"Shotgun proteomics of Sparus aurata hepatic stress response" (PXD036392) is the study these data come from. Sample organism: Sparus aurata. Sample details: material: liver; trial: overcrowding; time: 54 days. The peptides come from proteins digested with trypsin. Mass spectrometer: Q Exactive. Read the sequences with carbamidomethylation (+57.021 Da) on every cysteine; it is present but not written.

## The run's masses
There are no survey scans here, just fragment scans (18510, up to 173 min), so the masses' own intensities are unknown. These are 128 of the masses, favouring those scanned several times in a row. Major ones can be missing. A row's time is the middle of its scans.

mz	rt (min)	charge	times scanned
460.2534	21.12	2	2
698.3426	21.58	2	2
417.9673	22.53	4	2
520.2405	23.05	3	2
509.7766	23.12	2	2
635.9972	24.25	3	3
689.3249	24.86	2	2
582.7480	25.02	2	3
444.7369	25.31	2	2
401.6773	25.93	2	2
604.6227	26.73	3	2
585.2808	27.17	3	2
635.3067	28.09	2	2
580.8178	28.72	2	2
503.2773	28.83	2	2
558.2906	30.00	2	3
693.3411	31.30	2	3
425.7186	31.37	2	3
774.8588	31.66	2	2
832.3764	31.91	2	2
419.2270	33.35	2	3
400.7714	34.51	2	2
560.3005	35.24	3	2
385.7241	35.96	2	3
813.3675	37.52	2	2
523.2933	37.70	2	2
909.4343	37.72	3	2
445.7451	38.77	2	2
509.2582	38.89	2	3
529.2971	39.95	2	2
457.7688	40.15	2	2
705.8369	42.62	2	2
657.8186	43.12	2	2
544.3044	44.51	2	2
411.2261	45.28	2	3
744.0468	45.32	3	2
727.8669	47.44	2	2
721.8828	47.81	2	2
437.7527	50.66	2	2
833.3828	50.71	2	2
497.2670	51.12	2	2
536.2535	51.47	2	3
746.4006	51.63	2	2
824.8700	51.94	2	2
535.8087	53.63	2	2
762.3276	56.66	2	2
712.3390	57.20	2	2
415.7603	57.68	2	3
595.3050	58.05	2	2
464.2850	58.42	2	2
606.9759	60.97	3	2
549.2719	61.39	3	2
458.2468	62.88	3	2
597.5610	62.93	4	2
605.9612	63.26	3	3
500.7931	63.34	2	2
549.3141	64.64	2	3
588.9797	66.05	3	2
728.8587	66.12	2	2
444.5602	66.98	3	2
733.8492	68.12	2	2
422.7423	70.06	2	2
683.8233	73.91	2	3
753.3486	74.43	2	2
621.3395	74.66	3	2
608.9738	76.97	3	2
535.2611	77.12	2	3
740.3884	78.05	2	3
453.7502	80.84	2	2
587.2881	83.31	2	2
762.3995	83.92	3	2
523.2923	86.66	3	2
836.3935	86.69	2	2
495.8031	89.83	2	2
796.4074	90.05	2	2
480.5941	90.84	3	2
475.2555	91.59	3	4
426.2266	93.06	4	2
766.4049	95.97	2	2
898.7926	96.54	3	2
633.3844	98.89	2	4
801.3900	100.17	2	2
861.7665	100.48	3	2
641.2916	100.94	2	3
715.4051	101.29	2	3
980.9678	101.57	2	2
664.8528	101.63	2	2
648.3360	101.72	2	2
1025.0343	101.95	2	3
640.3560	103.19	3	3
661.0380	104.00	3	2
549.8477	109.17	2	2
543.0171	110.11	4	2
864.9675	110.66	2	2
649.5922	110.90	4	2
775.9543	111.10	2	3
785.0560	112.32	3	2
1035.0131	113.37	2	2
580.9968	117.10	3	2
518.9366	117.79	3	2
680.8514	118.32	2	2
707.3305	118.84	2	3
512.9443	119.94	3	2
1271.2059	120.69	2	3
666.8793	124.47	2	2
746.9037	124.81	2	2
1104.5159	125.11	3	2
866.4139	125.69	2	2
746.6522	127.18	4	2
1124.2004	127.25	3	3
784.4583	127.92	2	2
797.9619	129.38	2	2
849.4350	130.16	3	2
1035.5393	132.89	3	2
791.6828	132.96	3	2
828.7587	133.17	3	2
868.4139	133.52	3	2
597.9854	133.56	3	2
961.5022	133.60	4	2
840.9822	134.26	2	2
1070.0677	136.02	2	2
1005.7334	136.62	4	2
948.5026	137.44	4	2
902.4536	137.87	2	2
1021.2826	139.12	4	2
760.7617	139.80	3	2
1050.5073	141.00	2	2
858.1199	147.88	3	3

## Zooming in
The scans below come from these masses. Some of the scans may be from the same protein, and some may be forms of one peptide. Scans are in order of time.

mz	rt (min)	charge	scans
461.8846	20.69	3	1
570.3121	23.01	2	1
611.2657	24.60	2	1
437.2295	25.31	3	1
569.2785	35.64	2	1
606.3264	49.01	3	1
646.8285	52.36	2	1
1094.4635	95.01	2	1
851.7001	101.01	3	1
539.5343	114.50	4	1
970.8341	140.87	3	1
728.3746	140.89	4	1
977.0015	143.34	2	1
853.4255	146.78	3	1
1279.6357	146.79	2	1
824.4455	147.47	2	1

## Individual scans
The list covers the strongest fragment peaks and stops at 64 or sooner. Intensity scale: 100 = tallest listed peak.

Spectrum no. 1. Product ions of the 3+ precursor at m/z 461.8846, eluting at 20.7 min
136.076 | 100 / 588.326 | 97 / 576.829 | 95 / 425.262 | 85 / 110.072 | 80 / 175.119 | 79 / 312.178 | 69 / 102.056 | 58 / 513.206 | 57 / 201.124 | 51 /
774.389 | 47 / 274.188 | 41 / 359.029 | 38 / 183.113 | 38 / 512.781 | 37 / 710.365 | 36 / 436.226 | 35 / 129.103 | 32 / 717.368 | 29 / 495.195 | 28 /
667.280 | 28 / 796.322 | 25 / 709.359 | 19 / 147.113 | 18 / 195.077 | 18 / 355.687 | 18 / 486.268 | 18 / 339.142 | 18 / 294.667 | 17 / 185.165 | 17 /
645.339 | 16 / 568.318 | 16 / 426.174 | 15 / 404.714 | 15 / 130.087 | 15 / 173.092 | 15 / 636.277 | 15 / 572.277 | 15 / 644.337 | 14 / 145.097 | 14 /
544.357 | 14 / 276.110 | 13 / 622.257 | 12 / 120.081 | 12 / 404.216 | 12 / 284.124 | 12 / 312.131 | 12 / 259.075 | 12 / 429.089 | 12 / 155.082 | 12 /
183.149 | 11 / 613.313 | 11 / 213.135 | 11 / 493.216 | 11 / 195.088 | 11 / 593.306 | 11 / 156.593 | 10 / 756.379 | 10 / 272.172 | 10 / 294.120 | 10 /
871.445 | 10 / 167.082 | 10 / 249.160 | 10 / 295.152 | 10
Peak annotations:
m/z 175.119: y1 +R
m/z 312.178: y2 +H
m/z 156.593: y2^2+
m/z 425.262: y3 +L
m/z 213.135: y3^2+
m/z 588.326: y4 +Y
m/z 294.667: y4^2+
m/z 717.368: y5 +E
m/z 774.389: y6 +G
m/z 871.445: y7 +P
m/z 436.226: y7^2+
m/z 312.131: b3 +SSH
m/z 426.174: b5 +GG
m/z 513.206: b6 +S
m/z 667.280: b8 +PG
m/z 796.322: b9 +E
m/z 295.152: y2-NH3
m/z 756.379: y6-H2O
m/z 294.120: b3-H2O
m/z 495.195: b6-H2O
m/z 155.082: int(PG)
m/z 195.088: int(HG)
m/z 284.124: int(PGE)
m/z 339.142: int(SHGG)
m/z 102.056: imm E
m/z 110.072: imm H
m/z 136.076: imm Y
ID: SSHGGSPGEYLHR
Estimated confidence: very strong
Protein: Carnitine O-palmitoyltransferase 2, mitochondrial (CPT2, A0A671UYL3)

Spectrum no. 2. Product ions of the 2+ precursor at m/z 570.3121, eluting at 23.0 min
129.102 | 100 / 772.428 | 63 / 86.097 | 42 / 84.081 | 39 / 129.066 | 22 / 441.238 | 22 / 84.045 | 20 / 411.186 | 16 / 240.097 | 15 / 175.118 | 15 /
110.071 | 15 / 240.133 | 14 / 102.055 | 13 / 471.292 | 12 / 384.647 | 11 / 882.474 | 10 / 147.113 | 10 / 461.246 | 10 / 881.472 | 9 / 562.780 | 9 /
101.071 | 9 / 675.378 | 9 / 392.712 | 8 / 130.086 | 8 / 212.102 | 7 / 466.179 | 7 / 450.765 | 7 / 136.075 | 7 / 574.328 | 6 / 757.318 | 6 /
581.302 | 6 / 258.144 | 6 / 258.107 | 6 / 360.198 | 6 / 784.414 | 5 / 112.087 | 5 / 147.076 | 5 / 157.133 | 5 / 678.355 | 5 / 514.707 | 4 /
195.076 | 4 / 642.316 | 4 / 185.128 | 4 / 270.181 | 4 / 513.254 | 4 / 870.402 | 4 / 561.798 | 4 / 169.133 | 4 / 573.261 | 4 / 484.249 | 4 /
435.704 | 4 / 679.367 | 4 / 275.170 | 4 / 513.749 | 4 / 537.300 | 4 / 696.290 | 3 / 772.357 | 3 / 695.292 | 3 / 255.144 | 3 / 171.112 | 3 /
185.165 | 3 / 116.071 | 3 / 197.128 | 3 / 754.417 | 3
Peak annotations:
m/z 175.118: y1 +R
m/z 360.198: y3 +GQ
m/z 461.246: y4 +T
m/z 574.328: y5 +L
m/z 675.378: y6 +T
m/z 772.428: y7 +P
m/z 450.765: y8^2+ +K
m/z 240.097: b2 +[Gln->pyro-Glu]-QQ
m/z 754.417: y7-H2O
m/z 84.045: a1
m/z 212.102: a2
m/z 561.798: precursor-NH3^2+
m/z 84.081: imm K-NH3
m/z 86.097: imm L/I
m/z 101.071: imm Q
m/z 112.087: imm R-NH3
ID: [Gln->pyro-Glu]-QQKPTLTGQR
Estimated confidence: very strong
Protein: Basic leucine zipper and W2 domains 1a (BZW1, A0A671YUH8)

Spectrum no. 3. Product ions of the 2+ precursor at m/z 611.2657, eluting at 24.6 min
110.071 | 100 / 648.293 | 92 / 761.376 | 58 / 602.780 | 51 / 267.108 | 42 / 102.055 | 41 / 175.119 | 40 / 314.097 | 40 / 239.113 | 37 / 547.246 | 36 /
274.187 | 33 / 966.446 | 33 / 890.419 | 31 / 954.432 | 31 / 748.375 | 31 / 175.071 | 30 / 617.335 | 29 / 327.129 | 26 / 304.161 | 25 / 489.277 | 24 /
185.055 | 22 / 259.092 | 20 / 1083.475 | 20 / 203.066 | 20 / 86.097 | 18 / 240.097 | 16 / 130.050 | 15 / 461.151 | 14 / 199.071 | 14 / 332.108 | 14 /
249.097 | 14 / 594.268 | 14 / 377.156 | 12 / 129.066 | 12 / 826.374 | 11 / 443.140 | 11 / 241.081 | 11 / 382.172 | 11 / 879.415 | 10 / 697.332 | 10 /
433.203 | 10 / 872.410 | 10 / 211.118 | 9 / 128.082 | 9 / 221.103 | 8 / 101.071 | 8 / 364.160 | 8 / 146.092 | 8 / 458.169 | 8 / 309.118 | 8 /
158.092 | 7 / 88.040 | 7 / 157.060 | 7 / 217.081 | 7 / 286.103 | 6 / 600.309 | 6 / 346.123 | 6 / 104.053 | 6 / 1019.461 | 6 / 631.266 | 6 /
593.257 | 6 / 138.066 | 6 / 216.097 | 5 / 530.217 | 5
Peak annotations:
m/z 175.119: y1 +R
m/z 304.161: y2 +E
m/z 433.203: y3 +E
m/z 547.246: y4 +N
m/z 648.293: y5 +T
m/z 761.376: y6 +L
m/z 890.419: y7 +E
m/z 1019.461: y8 +E
m/z 203.066: b2 +DS
m/z 332.108: b3 +E
m/z 461.151: b4 +E
m/z 158.092: y1-NH3
m/z 530.217: y4-NH3
m/z 631.266: y5-NH3
m/z 872.410: y7-H2O
m/z 185.055: b2-H2O
m/z 314.097: b3-H2O
m/z 443.140: b4-H2O
m/z 88.040: a1
m/z 175.071: a2
m/z 346.123: int(SEE)
m/z 86.097: imm L/I
m/z 102.055: imm E
ID: DSEELTNEER
Estimated confidence: very strong
Protein: Tyrosine 3-monooxygenase/tryptophan 5-monooxygenase activation protein, beta polypeptide like (LOC115567184, A0A671V5M6)

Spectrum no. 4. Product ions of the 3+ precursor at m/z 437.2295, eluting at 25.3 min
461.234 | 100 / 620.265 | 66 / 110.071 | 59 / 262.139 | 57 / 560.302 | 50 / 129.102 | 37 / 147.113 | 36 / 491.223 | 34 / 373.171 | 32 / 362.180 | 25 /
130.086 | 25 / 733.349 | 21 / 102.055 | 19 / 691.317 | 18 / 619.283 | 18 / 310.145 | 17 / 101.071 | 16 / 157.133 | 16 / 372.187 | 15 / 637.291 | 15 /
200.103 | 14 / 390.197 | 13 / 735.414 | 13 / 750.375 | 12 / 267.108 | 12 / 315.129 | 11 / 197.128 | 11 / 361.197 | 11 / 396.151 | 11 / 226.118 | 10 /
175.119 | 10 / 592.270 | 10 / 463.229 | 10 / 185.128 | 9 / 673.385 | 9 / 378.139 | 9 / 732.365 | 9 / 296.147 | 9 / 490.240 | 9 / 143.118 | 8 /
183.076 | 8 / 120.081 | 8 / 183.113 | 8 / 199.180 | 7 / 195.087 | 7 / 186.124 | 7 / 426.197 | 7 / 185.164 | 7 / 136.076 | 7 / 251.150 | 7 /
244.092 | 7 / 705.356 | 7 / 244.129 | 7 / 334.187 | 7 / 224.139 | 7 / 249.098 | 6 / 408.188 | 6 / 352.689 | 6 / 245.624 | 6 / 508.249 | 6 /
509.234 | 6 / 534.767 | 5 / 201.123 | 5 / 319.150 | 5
Peak annotations:
m/z 147.113: y1 +K
m/z 262.139: y2 +D
m/z 390.197: y3 +Q
m/z 461.234: y4 +A
m/z 560.302: y5 +V
m/z 673.385: y6 +L
m/z 534.767: y9^2+ +HEE
m/z 508.249: b4
m/z 637.291: b5 +E
m/z 319.150: b5^2+
m/z 750.375: b6 +L
m/z 129.102: y1-H2O
m/z 130.086: y1-NH3
m/z 244.129: y2-H2O
m/z 372.187: y3-H2O
m/z 373.171: y3-NH3
m/z 224.139: b2-H2O
m/z 361.197: b3-H2O
m/z 362.180: b3-NH3
m/z 490.240: b4-H2O
m/z 491.223: b4-NH3
m/z 245.624: b4-H2O^2+
m/z 619.283: b5-H2O
m/z 620.265: b5-NH3
m/z 310.145: b5-H2O^2+
m/z 732.365: b6-H2O
m/z 733.349: b6-NH3
m/z 101.071: a1
m/z 200.103: int(AQ)
m/z 244.092: int(QD)
m/z 249.098: int(HE-H2O)
m/z 251.150: int(LH)
m/z 267.108: int(HE)
m/z 315.129: int(AQD)
m/z 378.139: int(HEE-H2O)
m/z 396.151: int(HEE)
m/z 509.234: int(LHEE)
m/z 102.055: imm E
m/z 110.071: imm H
ID: QLHEELVAQDK
Estimated confidence: very strong
Protein: Carnitine O-palmitoyltransferase 2, mitochondrial (CPT2, A0A671UYL3)

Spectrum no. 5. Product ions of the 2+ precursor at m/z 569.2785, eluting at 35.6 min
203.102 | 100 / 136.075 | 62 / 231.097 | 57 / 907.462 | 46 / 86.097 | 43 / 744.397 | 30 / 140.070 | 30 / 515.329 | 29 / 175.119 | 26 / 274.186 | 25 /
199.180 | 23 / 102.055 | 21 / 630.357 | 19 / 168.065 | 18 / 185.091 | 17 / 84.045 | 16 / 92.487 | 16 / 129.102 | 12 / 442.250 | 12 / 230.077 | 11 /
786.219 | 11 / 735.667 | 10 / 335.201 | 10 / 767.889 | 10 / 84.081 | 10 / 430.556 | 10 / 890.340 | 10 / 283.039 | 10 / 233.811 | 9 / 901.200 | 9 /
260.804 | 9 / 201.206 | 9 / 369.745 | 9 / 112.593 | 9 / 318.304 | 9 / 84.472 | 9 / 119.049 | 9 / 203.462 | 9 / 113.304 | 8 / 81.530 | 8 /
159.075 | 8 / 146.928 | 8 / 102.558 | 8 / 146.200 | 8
Peak annotations:
m/z 175.119: y1 +R
m/z 274.186: y2 +V
m/z 515.329: y4 +QL
m/z 630.357: y5 +D
m/z 744.397: y6 +N
m/z 907.462: y7 +Y
m/z 231.097: b2 +TE
m/z 203.102: a2
m/z 230.077: int(ND)
m/z 84.045: imm E-H2O
m/z 86.097: imm L/I
m/z 102.055: imm E
m/z 136.075: imm Y
ID: TEYNDQLVR
Estimated confidence: very strong
Protein: Carnitine O-palmitoyltransferase 2, mitochondrial (CPT2, A0A671UYL3)

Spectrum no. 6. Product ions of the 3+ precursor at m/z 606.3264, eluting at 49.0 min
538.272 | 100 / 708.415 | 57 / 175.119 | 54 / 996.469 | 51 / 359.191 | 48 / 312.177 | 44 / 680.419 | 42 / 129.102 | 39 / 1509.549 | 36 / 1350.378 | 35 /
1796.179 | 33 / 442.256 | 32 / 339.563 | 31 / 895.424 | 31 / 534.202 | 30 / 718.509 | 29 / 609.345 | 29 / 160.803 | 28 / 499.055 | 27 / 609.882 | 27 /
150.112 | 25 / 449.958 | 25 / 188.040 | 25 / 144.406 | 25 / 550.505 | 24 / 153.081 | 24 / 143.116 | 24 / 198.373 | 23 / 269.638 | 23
Peak annotations:
m/z 175.119: y1 +R
m/z 312.177: y2 +H
m/z 538.272: y4 +PE
m/z 269.638: y4^2+
m/z 895.424: y7 +DEL
m/z 996.469: y8 +T
m/z 609.345: b5
m/z 708.415: b6 +V
m/z 680.419: a6
ID: LNRPQVITDELPEHR
Estimated confidence: very strong
Protein: Adipocyte plasma membrane-associated protein (APMAP, A0A671YAC0)

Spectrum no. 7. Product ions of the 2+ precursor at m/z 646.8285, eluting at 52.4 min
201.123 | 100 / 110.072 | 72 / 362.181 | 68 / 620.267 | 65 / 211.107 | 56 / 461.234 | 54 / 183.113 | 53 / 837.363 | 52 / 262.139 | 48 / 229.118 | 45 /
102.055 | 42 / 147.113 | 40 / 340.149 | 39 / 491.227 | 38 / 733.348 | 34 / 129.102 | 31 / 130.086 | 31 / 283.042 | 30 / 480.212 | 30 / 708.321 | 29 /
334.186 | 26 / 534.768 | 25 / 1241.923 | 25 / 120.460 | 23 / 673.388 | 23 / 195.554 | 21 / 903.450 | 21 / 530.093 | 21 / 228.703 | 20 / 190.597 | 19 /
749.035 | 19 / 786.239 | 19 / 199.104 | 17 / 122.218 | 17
Relative to scan 4, the neutral mass is about 17.02 Da lighter. The peaks in common include that scan's y1, y2, y4, y6 and y9^2+. Moved by the same mass: that scan's b4 to 491.227, b5 to 620.267, b6 to 733.348.
Peak annotations:
m/z 147.113: y1 +K
m/z 262.139: y2 +D
m/z 461.234: y4 +AQ
m/z 673.388: y6 +LV
m/z 534.768: y9^2+ +HEE
m/z 362.181: b3 +[Gln->pyro-Glu]-QLH
m/z 491.227: b4 +E
m/z 620.267: b5 +E
m/z 733.348: b6 +L
m/z 903.450: b8 +VA
m/z 129.102: y1-H2O
m/z 130.086: y1-NH3
m/z 334.186: a3
m/z 102.055: imm E
m/z 110.072: imm H
ID: [Gln->pyro-Glu]-QLHEELVAQDK
Estimated confidence: very strong
Protein: Carnitine O-palmitoyltransferase 2, mitochondrial (CPT2, A0A671UYL3)

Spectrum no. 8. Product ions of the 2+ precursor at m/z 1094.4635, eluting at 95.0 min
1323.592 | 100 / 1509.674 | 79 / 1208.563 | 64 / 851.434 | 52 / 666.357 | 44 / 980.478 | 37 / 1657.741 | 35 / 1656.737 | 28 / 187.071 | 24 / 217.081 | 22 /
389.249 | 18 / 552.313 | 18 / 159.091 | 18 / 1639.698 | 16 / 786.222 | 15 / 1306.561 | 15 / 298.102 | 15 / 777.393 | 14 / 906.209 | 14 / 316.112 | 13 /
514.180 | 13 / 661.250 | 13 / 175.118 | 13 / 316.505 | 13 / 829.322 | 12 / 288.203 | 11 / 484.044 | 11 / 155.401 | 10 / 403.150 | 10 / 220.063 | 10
Peak annotations:
m/z 175.118: y1 +R
m/z 288.203: y2 +L
m/z 389.249: y3 +T
m/z 552.313: y4 +Y
m/z 666.357: y5 +N
m/z 851.434: y7 +GQ
m/z 980.478: y8 +E
m/z 1208.563: y10 +NN
m/z 1323.592: y11 +D
m/z 1509.674: y12 +W
m/z 1656.737: y13 +F
m/z 217.081: b2 +SE
m/z 403.150: b4 +EG
m/z 777.393: y6-NH3
m/z 1306.561: y11-NH3
m/z 1639.698: y13-NH3
m/z 514.180: b5-H2O
m/z 661.250: b6-H2O
m/z 187.071: int(EG)
m/z 298.102: int(EEG-H2O)
m/z 316.112: int(EEG)
m/z 159.091: imm W
m/z 1657.741: y13 iso1
ID: SEEGEFWDNNEGQNYTLR
Estimated confidence: very strong
Protein: Protein phosphatase 1 regulatory subunit 3G (PPP1R3G, A0A671WQ35)

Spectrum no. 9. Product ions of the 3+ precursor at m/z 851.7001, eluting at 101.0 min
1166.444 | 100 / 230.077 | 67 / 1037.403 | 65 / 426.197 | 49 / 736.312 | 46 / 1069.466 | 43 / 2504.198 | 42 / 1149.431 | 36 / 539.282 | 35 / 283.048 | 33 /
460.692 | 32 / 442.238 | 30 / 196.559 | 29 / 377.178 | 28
Peak annotations:
m/z 377.178: y3 +SRD
m/z 736.312: y6 +TEE
m/z 1037.403: y9 +GED
m/z 1166.444: y10 +E
m/z 230.077: b2 +DN
m/z 426.197: b4-H2O
m/z 539.282: b5-H2O
ID: DNLTLWTSDNQVEGEDTEESRD
Estimated confidence: weak
Protein: Tyrosine 3-monooxygenase/tryptophan 5-monooxygenase activation protein, beta polypeptide like (LOC115567184, A0A671V5M6), if the peptide is right

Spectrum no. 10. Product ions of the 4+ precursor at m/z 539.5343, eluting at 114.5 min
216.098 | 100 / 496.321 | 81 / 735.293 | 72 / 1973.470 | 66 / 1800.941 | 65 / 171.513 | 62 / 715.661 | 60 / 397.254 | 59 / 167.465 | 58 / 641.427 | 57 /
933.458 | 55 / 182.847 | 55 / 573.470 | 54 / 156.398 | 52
Peak annotations:
m/z 397.254: y3 +HLK
m/z 496.321: y4 +V
m/z 216.098: b2 +SQ
ID: SQVEIFHFVQDDTLVHLK
Estimated confidence: weak
Protein: Paraoxonase (LOC115567495, A0A671TVX3), if the peptide is right

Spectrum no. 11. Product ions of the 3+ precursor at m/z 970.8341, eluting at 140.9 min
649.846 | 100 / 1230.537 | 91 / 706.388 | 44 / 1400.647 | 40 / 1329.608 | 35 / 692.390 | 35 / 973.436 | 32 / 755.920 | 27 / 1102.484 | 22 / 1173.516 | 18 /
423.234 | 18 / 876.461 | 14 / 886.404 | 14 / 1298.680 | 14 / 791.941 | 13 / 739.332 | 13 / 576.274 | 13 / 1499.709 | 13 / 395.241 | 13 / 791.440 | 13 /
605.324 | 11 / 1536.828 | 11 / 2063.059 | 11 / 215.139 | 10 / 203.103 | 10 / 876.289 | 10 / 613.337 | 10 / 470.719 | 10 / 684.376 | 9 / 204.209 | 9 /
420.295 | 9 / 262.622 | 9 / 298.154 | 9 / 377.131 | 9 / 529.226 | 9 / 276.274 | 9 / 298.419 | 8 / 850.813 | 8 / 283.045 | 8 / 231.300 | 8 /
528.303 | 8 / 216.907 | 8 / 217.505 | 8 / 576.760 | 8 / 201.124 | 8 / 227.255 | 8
Peak annotations:
m/z 576.274: y5
m/z 739.332: y6 +Y
m/z 886.404: y7 +F
m/z 973.436: y8 +S
m/z 1102.484: y9 +E
m/z 1173.516: y10 +A
m/z 1230.537: y11 +G
m/z 1329.608: y12 +V
m/z 1400.647: y13 +A
m/z 1499.709: y14 +V
m/z 215.139: b2 +TI
m/z 423.234: b4 +AH
m/z 1298.680: b12
m/z 649.846: b12^2+
m/z 706.388: b13^2+ +I
m/z 755.920: b14^2+ +V
m/z 791.440: b15^2+ +A
m/z 395.241: a4
m/z 791.941: b15^2+ iso1
ID: TIAHPLLHSVNDIVAVGAESFYATNDR
Estimated confidence: very strong
Protein: Paraoxonase (LOC115567495, A0A671TVX3)

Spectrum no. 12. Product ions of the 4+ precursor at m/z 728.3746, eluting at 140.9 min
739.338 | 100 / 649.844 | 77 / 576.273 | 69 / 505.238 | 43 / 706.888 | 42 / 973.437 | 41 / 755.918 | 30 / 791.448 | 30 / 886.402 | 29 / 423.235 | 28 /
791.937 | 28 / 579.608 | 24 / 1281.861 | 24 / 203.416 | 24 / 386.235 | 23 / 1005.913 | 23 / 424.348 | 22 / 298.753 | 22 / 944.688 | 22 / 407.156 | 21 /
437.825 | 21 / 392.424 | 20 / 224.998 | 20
The same neutral mass as scan 11, at another charge and at about the same time. The peaks in common include scan 11's b4, b12^2+, b14^2+, b15^2+, y5, y6, y7 and y8.
Peak annotations:
m/z 505.238: y4
m/z 576.273: y5 +A
m/z 739.338: y6 +Y
m/z 886.402: y7 +F
m/z 973.437: y8 +S
m/z 423.235: b4
m/z 649.844: b12^2+
m/z 755.918: b14^2+ +IV
m/z 791.448: b15^2+ +A
ID: TIAHPLLHSVNDIVAVGAESFYATNDR
Estimated confidence: strong
Protein: Paraoxonase (LOC115567495, A0A671TVX3)

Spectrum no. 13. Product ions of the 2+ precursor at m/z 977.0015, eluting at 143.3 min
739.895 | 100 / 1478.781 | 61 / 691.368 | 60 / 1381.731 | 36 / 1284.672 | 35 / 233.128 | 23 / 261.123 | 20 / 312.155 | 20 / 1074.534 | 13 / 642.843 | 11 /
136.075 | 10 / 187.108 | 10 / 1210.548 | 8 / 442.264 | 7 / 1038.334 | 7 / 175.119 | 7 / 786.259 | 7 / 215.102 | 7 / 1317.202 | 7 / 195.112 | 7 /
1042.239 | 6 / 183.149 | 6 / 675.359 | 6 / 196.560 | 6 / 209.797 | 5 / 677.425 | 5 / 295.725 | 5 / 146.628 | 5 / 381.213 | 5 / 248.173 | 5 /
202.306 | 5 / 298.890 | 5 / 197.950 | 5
Peak annotations:
m/z 175.119: y1 +R
m/z 1074.534: y9
m/z 1284.672: y11 +PL
m/z 642.843: y11^2+
m/z 1381.731: y12 +P
m/z 691.368: y12^2+
m/z 1478.781: y13 +P
m/z 739.895: y13^2+
m/z 215.102: b2 +DV
m/z 312.155: b3 +P
m/z 187.108: a2
m/z 195.112: int(PP)
m/z 233.128: int(PY-CO)
m/z 261.123: int(PY)
m/z 136.075: imm Y
ID: DVPYPPPLSEEIQEALR
Estimated confidence: strong
Protein: Prostaglandin reductase 2 (PTGR2, A0A671YVV8)

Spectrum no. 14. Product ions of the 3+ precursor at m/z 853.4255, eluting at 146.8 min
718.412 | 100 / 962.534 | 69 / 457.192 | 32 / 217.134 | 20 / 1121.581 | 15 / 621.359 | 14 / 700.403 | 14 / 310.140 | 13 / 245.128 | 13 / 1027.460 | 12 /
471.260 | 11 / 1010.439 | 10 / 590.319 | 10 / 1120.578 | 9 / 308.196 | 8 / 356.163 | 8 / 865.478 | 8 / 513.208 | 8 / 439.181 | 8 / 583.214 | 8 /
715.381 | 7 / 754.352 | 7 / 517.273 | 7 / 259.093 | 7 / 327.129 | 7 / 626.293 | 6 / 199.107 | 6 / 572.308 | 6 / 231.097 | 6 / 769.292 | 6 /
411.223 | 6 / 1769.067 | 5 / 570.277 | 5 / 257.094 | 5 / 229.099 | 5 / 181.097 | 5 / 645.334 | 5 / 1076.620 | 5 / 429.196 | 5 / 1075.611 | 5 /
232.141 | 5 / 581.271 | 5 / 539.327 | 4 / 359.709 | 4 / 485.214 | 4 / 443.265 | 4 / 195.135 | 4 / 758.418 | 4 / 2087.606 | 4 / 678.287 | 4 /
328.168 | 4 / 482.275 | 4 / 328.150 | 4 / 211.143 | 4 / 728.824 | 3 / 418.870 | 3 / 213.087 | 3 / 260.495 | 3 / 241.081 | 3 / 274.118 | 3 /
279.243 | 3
Peak annotations:
m/z 411.223: y3 +YTK
m/z 621.359: y5 +PL
m/z 718.412: y6 +P
m/z 359.709: y6^2+
m/z 865.478: y7 +F
m/z 962.534: y8 +P
m/z 1075.611: y9 +L
m/z 274.118: b2 +WS
m/z 1027.460: b8
m/z 700.403: y6-H2O
m/z 583.214: b5-NH3
m/z 769.292: b6-NH3
m/z 1010.439: b8-NH3
m/z 181.097: int(PT-H2O)
m/z 199.107: int(PT)
m/z 211.143: int(LP)
m/z 213.087: int(PD)
m/z 217.134: int(PF-CO)
m/z 231.097: int(TE)
m/z 241.081: int(EE-H2O)
m/z 245.128: int(PF)
m/z 259.093: int(EE)
m/z 308.196: int(PPL)
m/z 310.140: int(PTE-H2O)
m/z 327.129: int(PDN)
m/z 328.150: int(PTE)
m/z 457.192: int(PTEE)
m/z 471.260: int(PPLY)
m/z 513.208: int(PDNW)
m/z 570.277: int(PTEEL)
m/z 572.308: int(PPLYT)
m/z 626.293: int(PDNWL)
m/z 715.381: int(PFPPLY)
m/z 754.352: int(PDNWLQ)
m/z 1076.620: y9 iso1
ID: WSPDNWLQPTEELPFPPLYTK
Estimated confidence: strong
Protein: Phytanoyl-CoA dioxygenase domain-containing protein 1 (PHYHD1, A0A671W6S3)

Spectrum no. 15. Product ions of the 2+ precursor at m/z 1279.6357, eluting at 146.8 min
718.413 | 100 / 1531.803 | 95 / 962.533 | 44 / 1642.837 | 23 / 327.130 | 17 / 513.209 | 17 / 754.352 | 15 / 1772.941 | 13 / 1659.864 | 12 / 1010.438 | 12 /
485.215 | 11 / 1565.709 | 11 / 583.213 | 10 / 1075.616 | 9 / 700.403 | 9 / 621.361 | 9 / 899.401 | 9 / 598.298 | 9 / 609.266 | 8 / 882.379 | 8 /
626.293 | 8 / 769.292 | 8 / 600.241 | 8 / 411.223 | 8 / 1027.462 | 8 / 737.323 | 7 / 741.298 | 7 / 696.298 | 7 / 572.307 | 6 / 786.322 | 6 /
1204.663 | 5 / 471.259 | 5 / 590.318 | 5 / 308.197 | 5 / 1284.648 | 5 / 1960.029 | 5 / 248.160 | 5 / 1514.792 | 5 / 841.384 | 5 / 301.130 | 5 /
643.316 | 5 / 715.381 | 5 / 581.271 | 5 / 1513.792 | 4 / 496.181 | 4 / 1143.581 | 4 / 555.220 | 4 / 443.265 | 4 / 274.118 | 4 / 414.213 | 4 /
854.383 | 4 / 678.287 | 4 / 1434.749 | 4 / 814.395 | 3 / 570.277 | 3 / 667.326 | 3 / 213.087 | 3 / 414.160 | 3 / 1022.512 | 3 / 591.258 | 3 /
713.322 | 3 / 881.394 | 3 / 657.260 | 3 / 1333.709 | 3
The same neutral mass as scan 14, at another charge and at about the same time. The peaks in common include that scan's b2, b8, y3, y5, y6, y8 and y9.
Peak annotations:
m/z 248.160: y2 +TK
m/z 411.223: y3 +Y
m/z 621.361: y5 +PL
m/z 718.413: y6 +P
m/z 962.533: y8 +PF
m/z 1075.616: y9 +L
m/z 1204.663: y10 +E
m/z 1333.709: y11 +E
m/z 1434.749: y12 +T
m/z 1531.803: y13 +P
m/z 1659.864: y14 +Q
m/z 1772.941: y15 +L
m/z 274.118: b2 +WS
m/z 600.241: b5 +PDN
m/z 786.322: b6 +W
m/z 899.401: b7 +L
m/z 1027.462: b8 +Q
m/z 700.403: y6-H2O
m/z 1513.792: y13-H2O
m/z 1642.837: y14-NH3
m/z 583.213: b5-NH3
m/z 769.292: b6-NH3
m/z 881.394: b7-H2O
m/z 882.379: b7-NH3
m/z 1010.438: b8-NH3
m/z 213.087: int(PD)
m/z 301.130: int(NW)
m/z 308.197: int(PPL)
m/z 327.130: int(PDN)
m/z 414.160: int(SPDN)
m/z 414.213: int(NWL)
m/z 471.259: int(PPLY)
m/z 513.209: int(PDNW)
m/z 570.277: int(PTEEL)
m/z 572.307: int(PPLYT)
m/z 626.293: int(PDNWL)
m/z 667.326: int(PTEELP)
m/z 715.381: int(PFPPLY)
m/z 754.352: int(PDNWLQ)
m/z 1514.792: y13-H2O iso1
ID: WSPDNWLQPTEELPFPPLYTK
Estimated confidence: very strong
Protein: Phytanoyl-CoA dioxygenase domain-containing protein 1 (PHYHD1, A0A671W6S3)

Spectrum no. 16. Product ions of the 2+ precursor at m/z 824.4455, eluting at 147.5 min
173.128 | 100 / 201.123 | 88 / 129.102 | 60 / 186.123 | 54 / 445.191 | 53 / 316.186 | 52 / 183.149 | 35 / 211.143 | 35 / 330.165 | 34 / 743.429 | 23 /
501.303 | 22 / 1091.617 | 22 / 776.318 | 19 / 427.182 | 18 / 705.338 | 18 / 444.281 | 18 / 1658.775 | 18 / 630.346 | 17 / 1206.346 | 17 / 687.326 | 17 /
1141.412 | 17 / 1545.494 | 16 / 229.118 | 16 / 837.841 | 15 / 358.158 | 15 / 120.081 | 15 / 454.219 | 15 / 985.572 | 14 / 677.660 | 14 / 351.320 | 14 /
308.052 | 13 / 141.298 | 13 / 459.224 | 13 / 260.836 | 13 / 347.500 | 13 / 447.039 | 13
Peak annotations:
m/z 316.186: y3 +PIS
m/z 444.281: y4 +K
m/z 501.303: y5 +G
m/z 630.346: y6 +E
m/z 743.429: y7 +L
m/z 201.123: b2 +SL
m/z 330.165: b3 +E
m/z 445.191: b4 +D
m/z 705.338: b6 +IF
m/z 427.182: b4-H2O
m/z 173.128: a2
m/z 183.149: int(PI-CO)
m/z 186.123: int(GK)
m/z 211.143: int(PI)
m/z 229.118: int(DI)
m/z 358.158: int(LED)
m/z 120.081: imm F
ID: SLEDIFTVLEGKPIS
Estimated confidence: very strong
Protein: Carnitine O-palmitoyltransferase 2, mitochondrial (CPT2, A0A671UYL3)

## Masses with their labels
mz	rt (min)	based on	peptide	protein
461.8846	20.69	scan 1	SSHGGSPGEYLHR	CPT2
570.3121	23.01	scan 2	[Gln->pyro-Glu]-QQKPTLTGQR	BZW1
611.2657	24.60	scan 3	DSEELTNEER	Tyrosine 3-monooxygenase/tryptophan 5-monooxygenase activation protein, beta polypeptide like (A0A671V5M6)
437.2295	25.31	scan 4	QLHEELVAQDK	CPT2
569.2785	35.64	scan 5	TEYNDQLVR	CPT2
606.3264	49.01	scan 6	LNRPQVITDELPEHR	APMAP
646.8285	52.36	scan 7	[Gln->pyro-Glu]-QLHEELVAQDK	CPT2
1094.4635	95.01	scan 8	SEEGEFWDNNEGQNYTLR	PPP1R3G
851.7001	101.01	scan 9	DNLTLWTSDNQVEGEDTEESRD (uncertain)	Tyrosine 3-monooxygenase/tryptophan 5-monooxygenase activation protein, beta polypeptide like (A0A671V5M6), if the peptide is right
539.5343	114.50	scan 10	SQVEIFHFVQDDTLVHLK (uncertain)	Paraoxonase (A0A671TVX3), if the peptide is right
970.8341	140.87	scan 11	TIAHPLLHSVNDIVAVGAESFYATNDR	Paraoxonase (A0A671TVX3)
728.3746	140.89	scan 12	TIAHPLLHSVNDIVAVGAESFYATNDR	Paraoxonase (A0A671TVX3)
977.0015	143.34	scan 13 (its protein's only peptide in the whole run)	DVPYPPPLSEEIQEALR	PTGR2 (rests on one peptide)
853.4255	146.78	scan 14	WSPDNWLQPTEELPFPPLYTK	PHYHD1
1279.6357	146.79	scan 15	WSPDNWLQPTEELPFPPLYTK	PHYHD1
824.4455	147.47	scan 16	SLEDIFTVLEGKPIS	CPT2

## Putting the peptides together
- Scans 1, 4, 5, 7 and 16: 4 peptides of Carnitine O-palmitoyltransferase 2, mitochondrial (CPT2, A0A671UYL3). These scans cover residues 35-47, 104-114, 153-161 and 653-667 of its 667 residues.